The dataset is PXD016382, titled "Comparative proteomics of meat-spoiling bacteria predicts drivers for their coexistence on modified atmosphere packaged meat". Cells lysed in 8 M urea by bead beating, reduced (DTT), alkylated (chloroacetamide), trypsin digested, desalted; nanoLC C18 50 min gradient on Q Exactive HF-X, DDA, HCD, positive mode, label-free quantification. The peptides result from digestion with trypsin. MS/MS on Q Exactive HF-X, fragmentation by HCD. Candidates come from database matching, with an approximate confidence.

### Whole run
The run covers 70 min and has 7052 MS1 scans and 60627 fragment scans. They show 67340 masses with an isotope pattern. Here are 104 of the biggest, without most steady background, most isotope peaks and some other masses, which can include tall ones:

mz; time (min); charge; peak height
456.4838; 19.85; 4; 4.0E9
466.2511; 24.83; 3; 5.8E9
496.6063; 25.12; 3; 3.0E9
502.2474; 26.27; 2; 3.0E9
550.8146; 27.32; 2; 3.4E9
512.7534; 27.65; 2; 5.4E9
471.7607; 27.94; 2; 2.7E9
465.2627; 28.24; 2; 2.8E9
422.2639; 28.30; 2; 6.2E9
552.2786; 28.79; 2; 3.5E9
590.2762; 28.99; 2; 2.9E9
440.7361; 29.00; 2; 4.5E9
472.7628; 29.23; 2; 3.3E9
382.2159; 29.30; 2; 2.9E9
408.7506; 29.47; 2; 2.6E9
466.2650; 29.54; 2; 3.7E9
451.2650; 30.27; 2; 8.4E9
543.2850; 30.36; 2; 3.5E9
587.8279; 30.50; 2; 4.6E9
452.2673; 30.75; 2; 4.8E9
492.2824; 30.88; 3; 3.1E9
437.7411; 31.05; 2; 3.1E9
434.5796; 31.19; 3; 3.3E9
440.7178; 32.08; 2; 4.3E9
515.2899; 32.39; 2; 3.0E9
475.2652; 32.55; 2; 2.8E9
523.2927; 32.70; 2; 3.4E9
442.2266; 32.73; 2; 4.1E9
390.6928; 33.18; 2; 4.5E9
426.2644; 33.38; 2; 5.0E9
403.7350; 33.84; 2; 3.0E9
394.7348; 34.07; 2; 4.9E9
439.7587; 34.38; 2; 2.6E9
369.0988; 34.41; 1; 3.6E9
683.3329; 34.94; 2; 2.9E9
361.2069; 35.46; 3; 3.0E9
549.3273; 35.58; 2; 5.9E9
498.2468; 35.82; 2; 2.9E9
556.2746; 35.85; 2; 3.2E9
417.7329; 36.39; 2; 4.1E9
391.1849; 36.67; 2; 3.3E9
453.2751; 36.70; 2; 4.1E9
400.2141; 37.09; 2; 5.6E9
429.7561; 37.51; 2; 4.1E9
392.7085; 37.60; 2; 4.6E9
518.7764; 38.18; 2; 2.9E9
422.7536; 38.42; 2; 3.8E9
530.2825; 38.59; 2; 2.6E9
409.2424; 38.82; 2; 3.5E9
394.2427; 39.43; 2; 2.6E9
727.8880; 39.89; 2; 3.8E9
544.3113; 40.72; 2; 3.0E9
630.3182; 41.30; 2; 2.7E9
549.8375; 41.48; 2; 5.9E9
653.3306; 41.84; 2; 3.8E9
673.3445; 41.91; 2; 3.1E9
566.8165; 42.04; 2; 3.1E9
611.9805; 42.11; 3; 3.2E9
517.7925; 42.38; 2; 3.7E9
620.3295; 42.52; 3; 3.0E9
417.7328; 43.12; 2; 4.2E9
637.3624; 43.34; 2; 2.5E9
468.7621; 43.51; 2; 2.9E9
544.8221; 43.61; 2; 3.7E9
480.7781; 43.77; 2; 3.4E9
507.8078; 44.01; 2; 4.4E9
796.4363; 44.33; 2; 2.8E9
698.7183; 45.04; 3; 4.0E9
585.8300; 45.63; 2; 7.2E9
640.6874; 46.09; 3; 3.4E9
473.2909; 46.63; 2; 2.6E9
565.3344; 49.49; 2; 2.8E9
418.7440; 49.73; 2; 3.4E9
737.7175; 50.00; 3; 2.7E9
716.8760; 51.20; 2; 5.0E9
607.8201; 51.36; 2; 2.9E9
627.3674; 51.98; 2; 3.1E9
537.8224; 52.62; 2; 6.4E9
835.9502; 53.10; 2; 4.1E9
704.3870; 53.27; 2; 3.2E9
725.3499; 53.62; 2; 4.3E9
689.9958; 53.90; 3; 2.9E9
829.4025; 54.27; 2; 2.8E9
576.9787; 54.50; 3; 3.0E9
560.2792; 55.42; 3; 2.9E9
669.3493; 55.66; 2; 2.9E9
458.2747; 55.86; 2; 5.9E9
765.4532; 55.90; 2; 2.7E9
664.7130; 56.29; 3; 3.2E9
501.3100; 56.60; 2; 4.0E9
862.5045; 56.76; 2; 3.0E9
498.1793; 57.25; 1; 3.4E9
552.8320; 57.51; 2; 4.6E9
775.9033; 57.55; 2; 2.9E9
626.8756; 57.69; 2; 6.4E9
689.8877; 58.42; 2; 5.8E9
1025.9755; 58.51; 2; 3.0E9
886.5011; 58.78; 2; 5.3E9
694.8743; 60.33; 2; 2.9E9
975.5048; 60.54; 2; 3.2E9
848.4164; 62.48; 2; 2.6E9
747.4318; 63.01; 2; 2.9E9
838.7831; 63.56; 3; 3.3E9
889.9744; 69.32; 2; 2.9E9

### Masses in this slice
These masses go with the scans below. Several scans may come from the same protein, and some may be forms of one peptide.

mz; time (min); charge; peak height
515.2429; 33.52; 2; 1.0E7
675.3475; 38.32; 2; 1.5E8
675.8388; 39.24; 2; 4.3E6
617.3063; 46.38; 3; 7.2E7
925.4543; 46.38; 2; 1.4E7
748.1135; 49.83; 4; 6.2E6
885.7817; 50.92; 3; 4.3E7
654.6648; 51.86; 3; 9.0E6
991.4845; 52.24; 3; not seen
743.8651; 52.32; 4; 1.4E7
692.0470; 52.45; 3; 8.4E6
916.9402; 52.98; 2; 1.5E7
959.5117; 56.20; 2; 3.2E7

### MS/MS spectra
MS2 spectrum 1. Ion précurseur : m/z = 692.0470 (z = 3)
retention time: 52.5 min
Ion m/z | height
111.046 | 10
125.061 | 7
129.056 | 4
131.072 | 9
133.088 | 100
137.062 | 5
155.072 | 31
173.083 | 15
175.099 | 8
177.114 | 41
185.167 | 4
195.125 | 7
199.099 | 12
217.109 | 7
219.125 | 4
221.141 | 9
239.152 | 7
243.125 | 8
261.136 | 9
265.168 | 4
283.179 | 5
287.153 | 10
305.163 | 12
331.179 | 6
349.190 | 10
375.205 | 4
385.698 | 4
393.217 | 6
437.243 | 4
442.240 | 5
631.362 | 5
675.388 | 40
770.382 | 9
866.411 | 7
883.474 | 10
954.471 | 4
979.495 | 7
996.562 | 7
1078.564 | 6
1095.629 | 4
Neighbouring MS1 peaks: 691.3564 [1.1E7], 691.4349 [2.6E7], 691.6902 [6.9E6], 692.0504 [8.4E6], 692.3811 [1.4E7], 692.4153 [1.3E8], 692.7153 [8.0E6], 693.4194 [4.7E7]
Ion assignments:
b7++: 385.70
b8++: 442.24
b7: 770.38
y7: 866.41
b8: 883.47
y8: 979.50
b9: 996.56
y9: 1078.56
b10: 1095.63
Sequence: RLGEGEQLLVINNFTDQK
Match probability: 0.90
Source protein: Alpha-glucosidase (KII88_07555, A0AB35G0W7)

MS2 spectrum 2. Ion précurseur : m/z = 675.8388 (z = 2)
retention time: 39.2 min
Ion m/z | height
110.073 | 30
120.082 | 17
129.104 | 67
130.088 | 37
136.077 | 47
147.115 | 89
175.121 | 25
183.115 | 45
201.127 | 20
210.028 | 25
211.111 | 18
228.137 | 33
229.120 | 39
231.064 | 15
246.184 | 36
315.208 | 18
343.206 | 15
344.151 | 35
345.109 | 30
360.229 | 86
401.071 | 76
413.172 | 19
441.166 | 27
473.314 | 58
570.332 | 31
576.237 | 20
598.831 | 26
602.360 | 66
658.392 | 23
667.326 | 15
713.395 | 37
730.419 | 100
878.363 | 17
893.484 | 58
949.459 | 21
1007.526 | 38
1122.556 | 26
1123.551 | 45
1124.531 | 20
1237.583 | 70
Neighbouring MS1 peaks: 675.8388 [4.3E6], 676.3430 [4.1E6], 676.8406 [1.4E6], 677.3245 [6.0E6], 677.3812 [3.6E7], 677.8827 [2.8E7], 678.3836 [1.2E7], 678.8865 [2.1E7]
Ion assignments:
y1-H2O: 129.10
y1-NH3: 130.09
imm Y: 136.08
y1: 147.12
a2: 201.13
b2-H2O: 211.11
int(IN): 228.14
b2: 229.12
int(N[+0.9840]D): 231.06
y2: 246.18
b3: 344.15
int(N[+0.9840]DN): 345.11
y3: 360.23
b4-NH3: 441.17
y4: 473.31
y5: 602.36
prec-NH3++: 667.33
y6-NH3: 713.40
y6: 730.42
b7: 878.36
y7: 893.48
y8: 1007.53
y9: 1122.56
y10: 1237.58
Sequence: LN[+0.9840]DNYQEINVK
Match probability: 0.90
Source protein: Alpha-glucosidase (KII88_07555, A0AB35G0W7)

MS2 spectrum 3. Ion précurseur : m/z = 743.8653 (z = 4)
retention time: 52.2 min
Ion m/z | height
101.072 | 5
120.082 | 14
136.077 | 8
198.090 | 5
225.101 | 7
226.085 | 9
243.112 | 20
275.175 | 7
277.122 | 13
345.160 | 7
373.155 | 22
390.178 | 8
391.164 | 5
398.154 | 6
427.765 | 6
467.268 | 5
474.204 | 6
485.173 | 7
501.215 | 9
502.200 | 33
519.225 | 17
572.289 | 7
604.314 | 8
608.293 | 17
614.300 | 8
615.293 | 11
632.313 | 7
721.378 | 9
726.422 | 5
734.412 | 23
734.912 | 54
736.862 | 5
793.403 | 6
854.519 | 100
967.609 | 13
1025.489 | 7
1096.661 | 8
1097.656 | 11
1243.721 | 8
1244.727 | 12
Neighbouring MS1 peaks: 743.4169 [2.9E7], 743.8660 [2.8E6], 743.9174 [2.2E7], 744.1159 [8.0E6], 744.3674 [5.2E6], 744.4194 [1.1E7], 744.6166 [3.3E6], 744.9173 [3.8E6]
Ion assignments:
imm Q: 101.07
imm Y: 136.08
b3: 398.15
y4: 572.29
b5: 608.29
b6: 721.38
y12++: 736.86
y13++: 793.40
y17++: 1025.49
Sequence: HEMPIITTGDYELLDSKDDQVYAYR
Match probability: 0.90
Source protein: Alpha-glucosidase (KII88_07555, A0AB35G0W7)
Probably mixed in: QNFEIPVQAAIGAK, charge 2, m/z 743.42; its peaks: b2 243.11, y3 275.18, b4 519.23, b5 632.31, y9 854.52, y10 967.61, y12 1243.72

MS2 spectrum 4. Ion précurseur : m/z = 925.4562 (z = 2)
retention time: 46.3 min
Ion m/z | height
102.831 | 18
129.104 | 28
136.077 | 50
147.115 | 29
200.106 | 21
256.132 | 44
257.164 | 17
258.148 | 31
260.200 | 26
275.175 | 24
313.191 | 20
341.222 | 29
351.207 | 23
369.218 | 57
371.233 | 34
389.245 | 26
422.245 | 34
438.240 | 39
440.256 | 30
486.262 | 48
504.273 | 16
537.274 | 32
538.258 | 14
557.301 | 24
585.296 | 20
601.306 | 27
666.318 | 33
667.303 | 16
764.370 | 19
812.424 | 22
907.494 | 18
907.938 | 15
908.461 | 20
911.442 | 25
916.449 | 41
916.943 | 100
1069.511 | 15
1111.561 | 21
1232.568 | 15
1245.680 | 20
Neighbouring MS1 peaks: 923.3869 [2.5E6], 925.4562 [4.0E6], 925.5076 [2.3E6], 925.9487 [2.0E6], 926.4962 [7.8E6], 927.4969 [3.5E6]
Ion assignments:
y1-H2O: 129.10
imm Y: 136.08
y1: 147.12
b2: 200.11
y2-H2O: 257.16
y2-NH3: 258.15
y2: 275.18
b3: 313.19
y3: 438.24
y4: 601.31
y5: 764.37
y6: 911.44
prec-H2O++: 916.45
prec-NH3++: 916.94
b10-NH3: 1069.51
y8: 1111.56
b11-NH3: 1232.57
Sequence: QALSDSHSIFYYYQK
Match probability: 0.99
Source protein: Alpha-glucosidase (KII88_07555, A0AB35G0W7)

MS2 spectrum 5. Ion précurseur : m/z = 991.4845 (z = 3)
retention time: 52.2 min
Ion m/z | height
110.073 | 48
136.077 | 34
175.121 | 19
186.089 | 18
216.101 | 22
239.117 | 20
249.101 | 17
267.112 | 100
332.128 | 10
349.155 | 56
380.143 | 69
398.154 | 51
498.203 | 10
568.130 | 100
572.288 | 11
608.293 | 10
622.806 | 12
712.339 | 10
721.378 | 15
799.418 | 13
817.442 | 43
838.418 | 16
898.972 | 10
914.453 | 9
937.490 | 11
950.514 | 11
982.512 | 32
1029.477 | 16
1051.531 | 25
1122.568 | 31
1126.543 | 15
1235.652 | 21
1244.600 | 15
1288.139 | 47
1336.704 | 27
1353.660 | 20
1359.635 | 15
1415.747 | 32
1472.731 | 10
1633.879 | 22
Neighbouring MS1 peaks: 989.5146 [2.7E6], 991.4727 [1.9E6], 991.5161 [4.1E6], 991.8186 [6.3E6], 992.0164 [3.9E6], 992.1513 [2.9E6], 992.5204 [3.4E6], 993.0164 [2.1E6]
Same neutral mass as scan 3, at another charge and at about the same time. Shared peaks include scan 3's b3, b5, b6 and y4.
Ion assignments:
imm H: 110.07
imm Y: 136.08
y1: 175.12
a2: 239.12
b2-H2O: 249.10
b2: 267.11
b3-H2O: 380.14
b3: 398.15
y4: 572.29
b5: 608.29
y10++: 622.81
b6: 721.38
y6: 799.42
y7: 914.45
y8: 1029.48
y19++: 1126.54
y10: 1244.60
y22++: 1288.14
y23++: 1353.66
y11: 1359.64
y12: 1472.73
Sequence: HEMPIITTGDYELLDSKDDQVYAYR
Match probability: 0.99
Source protein: Alpha-glucosidase (KII88_07555, A0AB35G0W7)

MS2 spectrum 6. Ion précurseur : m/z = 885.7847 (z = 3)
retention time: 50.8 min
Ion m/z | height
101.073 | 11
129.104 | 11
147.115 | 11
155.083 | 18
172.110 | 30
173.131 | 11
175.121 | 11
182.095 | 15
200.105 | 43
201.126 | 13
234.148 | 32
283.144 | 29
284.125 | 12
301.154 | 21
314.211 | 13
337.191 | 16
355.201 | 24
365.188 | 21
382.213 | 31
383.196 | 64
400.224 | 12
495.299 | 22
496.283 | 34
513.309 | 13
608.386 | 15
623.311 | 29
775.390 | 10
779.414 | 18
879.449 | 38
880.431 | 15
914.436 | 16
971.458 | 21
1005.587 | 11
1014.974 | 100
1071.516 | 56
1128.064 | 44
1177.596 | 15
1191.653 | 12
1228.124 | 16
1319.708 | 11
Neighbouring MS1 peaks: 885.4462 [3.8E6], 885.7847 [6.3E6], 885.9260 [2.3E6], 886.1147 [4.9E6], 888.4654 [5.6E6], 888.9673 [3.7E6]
Ion assignments:
a1: 101.07
y1-H2O: 129.10
y1: 147.12
a2: 172.11
int(TV-CO): 173.13
b2-H2O: 182.10
b2: 200.11
int(TV): 201.13
y2: 234.15
b3-H2O: 283.14
b3-NH3: 284.13
b3: 301.15
int(TVL): 314.21
b4-H2O: 382.21
b4-NH3: 383.20
b4: 400.22
b5-H2O: 495.30
b5-NH3: 496.28
b5: 513.31
b6-H2O: 608.39
y5: 623.31
y13++: 775.39
y6: 779.41
prec-H2O+++: 879.45
y15++: 914.44
y16++: 971.46
y8: 1005.59
y17++: 1014.97
y18++: 1071.52
y19++: 1128.06
y20++: 1177.60
y10: 1191.65
y21++: 1228.12
y11: 1319.71
Sequence: QATVLISNYDDDQGELLRPYESK via the M+1 peak
Match probability: 0.99
Source protein: Alpha-glucosidase (KII88_07555, A0AB35G0W7)

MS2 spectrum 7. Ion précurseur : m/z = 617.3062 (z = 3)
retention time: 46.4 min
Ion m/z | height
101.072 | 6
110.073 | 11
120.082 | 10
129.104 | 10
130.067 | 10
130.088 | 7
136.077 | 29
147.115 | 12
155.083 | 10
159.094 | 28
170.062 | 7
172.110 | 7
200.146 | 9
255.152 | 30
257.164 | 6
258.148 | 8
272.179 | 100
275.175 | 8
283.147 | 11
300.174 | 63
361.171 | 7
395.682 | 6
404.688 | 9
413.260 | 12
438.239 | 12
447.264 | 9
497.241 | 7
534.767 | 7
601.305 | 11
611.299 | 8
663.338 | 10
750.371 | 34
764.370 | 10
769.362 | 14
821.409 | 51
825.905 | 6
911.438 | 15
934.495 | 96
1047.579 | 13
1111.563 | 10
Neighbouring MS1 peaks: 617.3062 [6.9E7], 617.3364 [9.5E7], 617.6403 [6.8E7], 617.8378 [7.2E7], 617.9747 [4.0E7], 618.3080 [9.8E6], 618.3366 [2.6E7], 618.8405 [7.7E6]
The same neutral mass as scan 4, at another charge and at about the same time. Recurring here: scan 4's y1, y2, y3, y4, y5, y6 and y8.
Ion assignments:
a1: 101.07
imm H: 110.07
imm F: 120.08
y1-H2O: 129.10
y1-NH3: 130.09
imm Y: 136.08
y1: 147.12
a2: 172.11
y2-H2O: 257.16
y2-NH3: 258.15
y2: 275.18
b7-H2O++: 361.17
b8-H2O++: 404.69
y3: 438.24
b5-H2O: 497.24
b10-H2O++: 534.77
y4: 601.31
prec-H2O+++: 611.30
y5: 764.37
y12++: 769.36
y13++: 825.91
y6: 911.44
y8: 1111.56
Sequence: QALSDSHSIFYYYQK
Match probability: 0.99
Source protein: Alpha-glucosidase (KII88_07555, A0AB35G0W7)

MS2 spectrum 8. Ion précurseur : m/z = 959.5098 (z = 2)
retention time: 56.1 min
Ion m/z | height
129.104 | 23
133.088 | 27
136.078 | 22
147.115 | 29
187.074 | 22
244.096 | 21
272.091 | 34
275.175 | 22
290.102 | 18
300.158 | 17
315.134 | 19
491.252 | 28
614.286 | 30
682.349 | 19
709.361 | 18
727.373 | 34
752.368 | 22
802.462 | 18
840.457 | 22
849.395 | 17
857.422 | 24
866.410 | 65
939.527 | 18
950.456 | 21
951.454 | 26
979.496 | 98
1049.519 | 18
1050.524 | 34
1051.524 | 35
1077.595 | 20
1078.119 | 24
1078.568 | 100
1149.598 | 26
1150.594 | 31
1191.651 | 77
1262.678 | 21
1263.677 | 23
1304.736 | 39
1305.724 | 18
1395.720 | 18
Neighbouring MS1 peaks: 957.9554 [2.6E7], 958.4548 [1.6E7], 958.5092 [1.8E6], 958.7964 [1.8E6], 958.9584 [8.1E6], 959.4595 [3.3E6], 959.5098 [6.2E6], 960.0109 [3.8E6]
Against scan 1, the neutral mass is about 156.11 Da lighter. Shared peaks include scan 1's y7, y8 and y9. Moved by the same mass: that scan's b8 to 727.37 (b7 here), b9 to 840.46 (b8 here), b10 to 939.53 (b9 here).
Ion assignments:
y1-H2O: 129.10
y1: 147.12
int(GE): 187.07
int(DQ): 244.10
y2: 275.18
b3: 300.16
int(GEQ): 315.13
y4: 491.25
b6: 614.29
b7-H2O: 709.36
b7: 727.37
y6: 752.37
b8: 840.46
y7: 866.41
b9: 939.53
y8: 979.50
y9: 1078.57
y10: 1191.65
b12-NH3: 1263.68
y11: 1304.74
Sequence: LGEGEQLLVINNFTDQK
Match probability: 0.99
Source protein: Alpha-glucosidase (KII88_07555, A0AB35G0W7)

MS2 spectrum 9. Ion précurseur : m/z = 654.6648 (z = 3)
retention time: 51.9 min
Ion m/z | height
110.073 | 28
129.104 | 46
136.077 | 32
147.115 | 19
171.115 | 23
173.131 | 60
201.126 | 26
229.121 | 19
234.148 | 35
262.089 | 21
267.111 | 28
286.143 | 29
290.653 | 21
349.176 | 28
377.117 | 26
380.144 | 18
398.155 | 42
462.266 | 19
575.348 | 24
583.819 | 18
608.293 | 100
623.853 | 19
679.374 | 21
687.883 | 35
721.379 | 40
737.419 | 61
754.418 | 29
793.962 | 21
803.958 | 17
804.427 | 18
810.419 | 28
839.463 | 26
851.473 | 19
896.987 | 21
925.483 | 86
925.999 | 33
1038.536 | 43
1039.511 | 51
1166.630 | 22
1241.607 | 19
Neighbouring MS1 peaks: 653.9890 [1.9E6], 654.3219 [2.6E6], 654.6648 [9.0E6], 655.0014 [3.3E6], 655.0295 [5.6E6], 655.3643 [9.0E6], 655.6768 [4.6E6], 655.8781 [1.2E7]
Compared with scan 5, the neutral mass is about 1010.46 Da lighter. The peaks in common include scan 5's b2, b3, b5 and b6. Shifted by that mass: that scan's y10 to 234.15 (y2 here), y11 to 349.18 (y3 here), y12 to 462.27 (y4 here).
Ion assignments:
imm H: 110.07
y1-H2O: 129.10
imm Y: 136.08
y1: 147.12
y2: 234.15
b2: 267.11
y3: 349.18
b3-H2O: 380.14
b3: 398.16
y4: 462.27
y5: 575.35
b5: 608.29
b6: 721.38
y9: 1039.51
y11: 1241.61
Sequence: HEMPIITTGDYELLDSK
Match probability: 0.99
Source protein: Alpha-glucosidase (KII88_07555, A0AB35G0W7)
Probably mixed in: IGDAVEVLKLDGTTQTFR, charge 3, m/z 655.04; its peaks: b2 171.12, b3 286.14, y7 810.42, y9 1038.54, y10 1166.63

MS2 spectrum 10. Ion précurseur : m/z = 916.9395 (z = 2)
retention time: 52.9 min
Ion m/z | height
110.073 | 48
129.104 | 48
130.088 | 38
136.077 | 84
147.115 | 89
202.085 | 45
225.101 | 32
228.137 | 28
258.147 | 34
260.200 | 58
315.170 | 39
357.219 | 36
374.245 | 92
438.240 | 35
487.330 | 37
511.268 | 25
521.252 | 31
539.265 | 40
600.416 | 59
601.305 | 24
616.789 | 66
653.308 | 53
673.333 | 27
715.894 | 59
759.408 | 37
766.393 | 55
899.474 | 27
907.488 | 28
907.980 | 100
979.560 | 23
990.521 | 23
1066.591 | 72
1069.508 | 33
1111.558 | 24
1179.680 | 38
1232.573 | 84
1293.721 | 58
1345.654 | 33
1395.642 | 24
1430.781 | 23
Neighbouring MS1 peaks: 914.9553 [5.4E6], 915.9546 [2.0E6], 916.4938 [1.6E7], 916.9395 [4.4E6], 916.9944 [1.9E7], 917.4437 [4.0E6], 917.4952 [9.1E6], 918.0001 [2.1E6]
Compared with scan 7, this peptide measures about 17.03 Da lighter. Shared peaks include scan 7's y1, y3, y4 and y8.
Ion assignments:
imm H: 110.07
y1-H2O: 129.10
y1-NH3: 130.09
imm Y: 136.08
y1: 147.12
y2-NH3: 258.15
y3: 438.24
y4: 601.31
b11++: 616.79
b10: 1069.51
y8: 1111.56
b11: 1232.57
b12: 1395.64
Sequence: [-17.0265]-QALSDSHSIFYYYQK
Match probability: 0.90
Source protein: Alpha-glucosidase (KII88_07555, A0AB35G0W7)
Probably mixed in: NSLSHNLSTYDLLNIK, charge 2, m/z 916.49; its peaks: b2 202.09, y2 260.20, b3 315.17, y3 374.25, y4 487.33, b5 539.27, y5 600.42, b6 653.31, b7 766.39, y8 979.56, y9 1066.59, y10 1179.68, y11 1293.72, b12 1345.65, y12 1430.78

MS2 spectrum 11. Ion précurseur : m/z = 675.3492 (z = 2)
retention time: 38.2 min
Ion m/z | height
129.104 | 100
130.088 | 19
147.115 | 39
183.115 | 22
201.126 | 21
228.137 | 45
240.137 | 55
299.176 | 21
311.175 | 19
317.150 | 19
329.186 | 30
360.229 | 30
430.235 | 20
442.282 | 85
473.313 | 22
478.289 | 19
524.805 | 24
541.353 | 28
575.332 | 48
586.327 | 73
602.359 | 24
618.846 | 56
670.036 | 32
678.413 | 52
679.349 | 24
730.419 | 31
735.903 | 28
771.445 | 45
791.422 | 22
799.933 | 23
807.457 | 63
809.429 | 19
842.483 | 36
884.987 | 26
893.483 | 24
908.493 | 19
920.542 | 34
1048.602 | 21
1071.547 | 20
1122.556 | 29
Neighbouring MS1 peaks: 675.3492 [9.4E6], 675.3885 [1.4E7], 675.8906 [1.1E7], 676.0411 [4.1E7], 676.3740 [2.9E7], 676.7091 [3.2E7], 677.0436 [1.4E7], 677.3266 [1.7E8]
Compared with scan 2, this peptide measures about 0.98 Da lighter. Shared peaks include scan 2's y1, y3, y4, y5, y6, y7 and y9. Shifted by that mass: scan 2's b2 to 228.14.
Ion assignments:
y1-H2O: 129.10
y1-NH3: 130.09
y1: 147.12
b2: 228.14
y3: 360.23
y4: 473.31
y5: 602.36
y6: 730.42
y7: 893.48
y9: 1122.56
Sequence: LNDNYQEINVK
Match probability: 0.99
Source protein: Alpha-glucosidase (KII88_07555, A0AB35G0W7)
Probably mixed in: ISTGAIEHVPVAR, charge 2, m/z 675.39; its peaks: b2 201.13, b5 430.24, y4 442.28, y5 541.35, y6 678.41, y7 807.46, b8 809.43, b9 908.49, y8 920.54, y10 1048.60

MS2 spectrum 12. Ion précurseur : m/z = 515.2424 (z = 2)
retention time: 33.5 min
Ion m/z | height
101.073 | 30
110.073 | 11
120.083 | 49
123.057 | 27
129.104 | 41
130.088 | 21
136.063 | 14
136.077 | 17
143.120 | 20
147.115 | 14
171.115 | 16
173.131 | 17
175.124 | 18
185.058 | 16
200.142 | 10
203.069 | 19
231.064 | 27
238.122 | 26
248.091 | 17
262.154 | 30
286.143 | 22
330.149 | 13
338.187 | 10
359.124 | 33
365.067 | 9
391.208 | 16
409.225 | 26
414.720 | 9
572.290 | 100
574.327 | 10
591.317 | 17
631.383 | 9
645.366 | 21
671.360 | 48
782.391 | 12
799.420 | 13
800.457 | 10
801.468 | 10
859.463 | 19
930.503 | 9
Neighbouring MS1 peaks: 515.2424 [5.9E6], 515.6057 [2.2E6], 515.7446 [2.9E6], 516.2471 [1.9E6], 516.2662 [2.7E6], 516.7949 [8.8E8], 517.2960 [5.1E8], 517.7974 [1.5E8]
Against scan 5, the neutral mass is about 1942.96 Da lighter. Recurring here: scan 5's y1, y4 and y6.
Ion assignments:
imm Q: 101.07
imm Y: 136.08
y1: 175.12
a2: 203.07
b2: 231.06
y2: 338.19
b3: 359.12
y3: 409.23
y4: 572.29
y5: 671.36
y6-NH3: 782.39
y6: 799.42
Sequence: DDQVYAYR
Match probability: 0.99
Source protein: Alpha-glucosidase (KII88_07555, A0AB35G0W7)
Probably mixed in: VADVAAEVQK, charge 2, m/z 515.29; its peaks: y1 147.12, b2 171.12, b3 286.14, y5 574.33, y6 645.37, y8 859.46, y9 930.50

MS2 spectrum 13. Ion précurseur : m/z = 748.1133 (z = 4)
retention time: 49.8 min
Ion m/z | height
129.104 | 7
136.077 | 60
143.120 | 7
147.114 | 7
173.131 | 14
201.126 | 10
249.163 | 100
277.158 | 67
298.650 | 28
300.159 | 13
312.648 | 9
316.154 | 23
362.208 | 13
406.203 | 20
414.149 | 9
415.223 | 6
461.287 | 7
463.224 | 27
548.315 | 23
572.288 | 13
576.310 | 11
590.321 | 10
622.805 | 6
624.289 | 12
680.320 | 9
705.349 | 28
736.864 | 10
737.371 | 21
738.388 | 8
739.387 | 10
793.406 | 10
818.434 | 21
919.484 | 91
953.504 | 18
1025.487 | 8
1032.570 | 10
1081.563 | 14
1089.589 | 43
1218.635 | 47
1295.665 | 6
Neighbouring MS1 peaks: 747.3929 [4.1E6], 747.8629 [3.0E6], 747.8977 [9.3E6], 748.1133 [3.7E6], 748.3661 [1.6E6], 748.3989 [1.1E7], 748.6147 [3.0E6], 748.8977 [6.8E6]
Ion assignments:
imm Y: 136.08
b5++: 312.65
b3: 414.15
y4: 572.29
y10++: 622.81
b5: 624.29
y11++: 680.32
y12++: 736.86
b6: 737.37
y13++: 793.41
y17++: 1025.49
Sequence: HEM[+15.9949]PIITTGDYELLDSKDDQVYAYR via the M+1 peak
Match probability: 0.90
Source protein: Alpha-glucosidase (KII88_07555, A0AB35G0W7)

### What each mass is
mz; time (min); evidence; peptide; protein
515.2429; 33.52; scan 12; DDQVYAYR; Alpha-glucosidase (A0AB35G0W7)
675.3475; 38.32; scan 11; LNDNYQEINVK; Alpha-glucosidase (A0AB35G0W7)
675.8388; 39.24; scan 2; LN[+0.9840]DNYQEINVK; Alpha-glucosidase (A0AB35G0W7)
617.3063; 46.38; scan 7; QALSDSHSIFYYYQK; Alpha-glucosidase (A0AB35G0W7)
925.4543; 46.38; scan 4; QALSDSHSIFYYYQK; Alpha-glucosidase (A0AB35G0W7)
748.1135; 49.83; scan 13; HEM[+15.9949]PIITTGDYELLDSKDDQVYAYR via the M+1 peak; Alpha-glucosidase (A0AB35G0W7)
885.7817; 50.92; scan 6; QATVLISNYDDDQGELLRPYESK via the M+1 peak; Alpha-glucosidase (A0AB35G0W7)
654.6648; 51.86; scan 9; HEMPIITTGDYELLDSK; Alpha-glucosidase (A0AB35G0W7)
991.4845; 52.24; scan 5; HEMPIITTGDYELLDSKDDQVYAYR; Alpha-glucosidase (A0AB35G0W7)
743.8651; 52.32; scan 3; HEMPIITTGDYELLDSKDDQVYAYR; Alpha-glucosidase (A0AB35G0W7)
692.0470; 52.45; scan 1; RLGEGEQLLVINNFTDQK; Alpha-glucosidase (A0AB35G0W7)
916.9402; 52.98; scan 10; [-17.0265]-QALSDSHSIFYYYQK; Alpha-glucosidase (A0AB35G0W7)
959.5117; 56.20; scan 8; LGEGEQLLVINNFTDQK; Alpha-glucosidase (A0AB35G0W7)

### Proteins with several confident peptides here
- Scans 1, 2, 3, 4, 5, 6, 7, 8, 9, 10, 11, 12 and 13: 8 peptides of Alpha-glucosidase (KII88_07555, A0AB35G0W7). These scans cover residues 449-474, 480-522 and 532-554 of its 558 residues.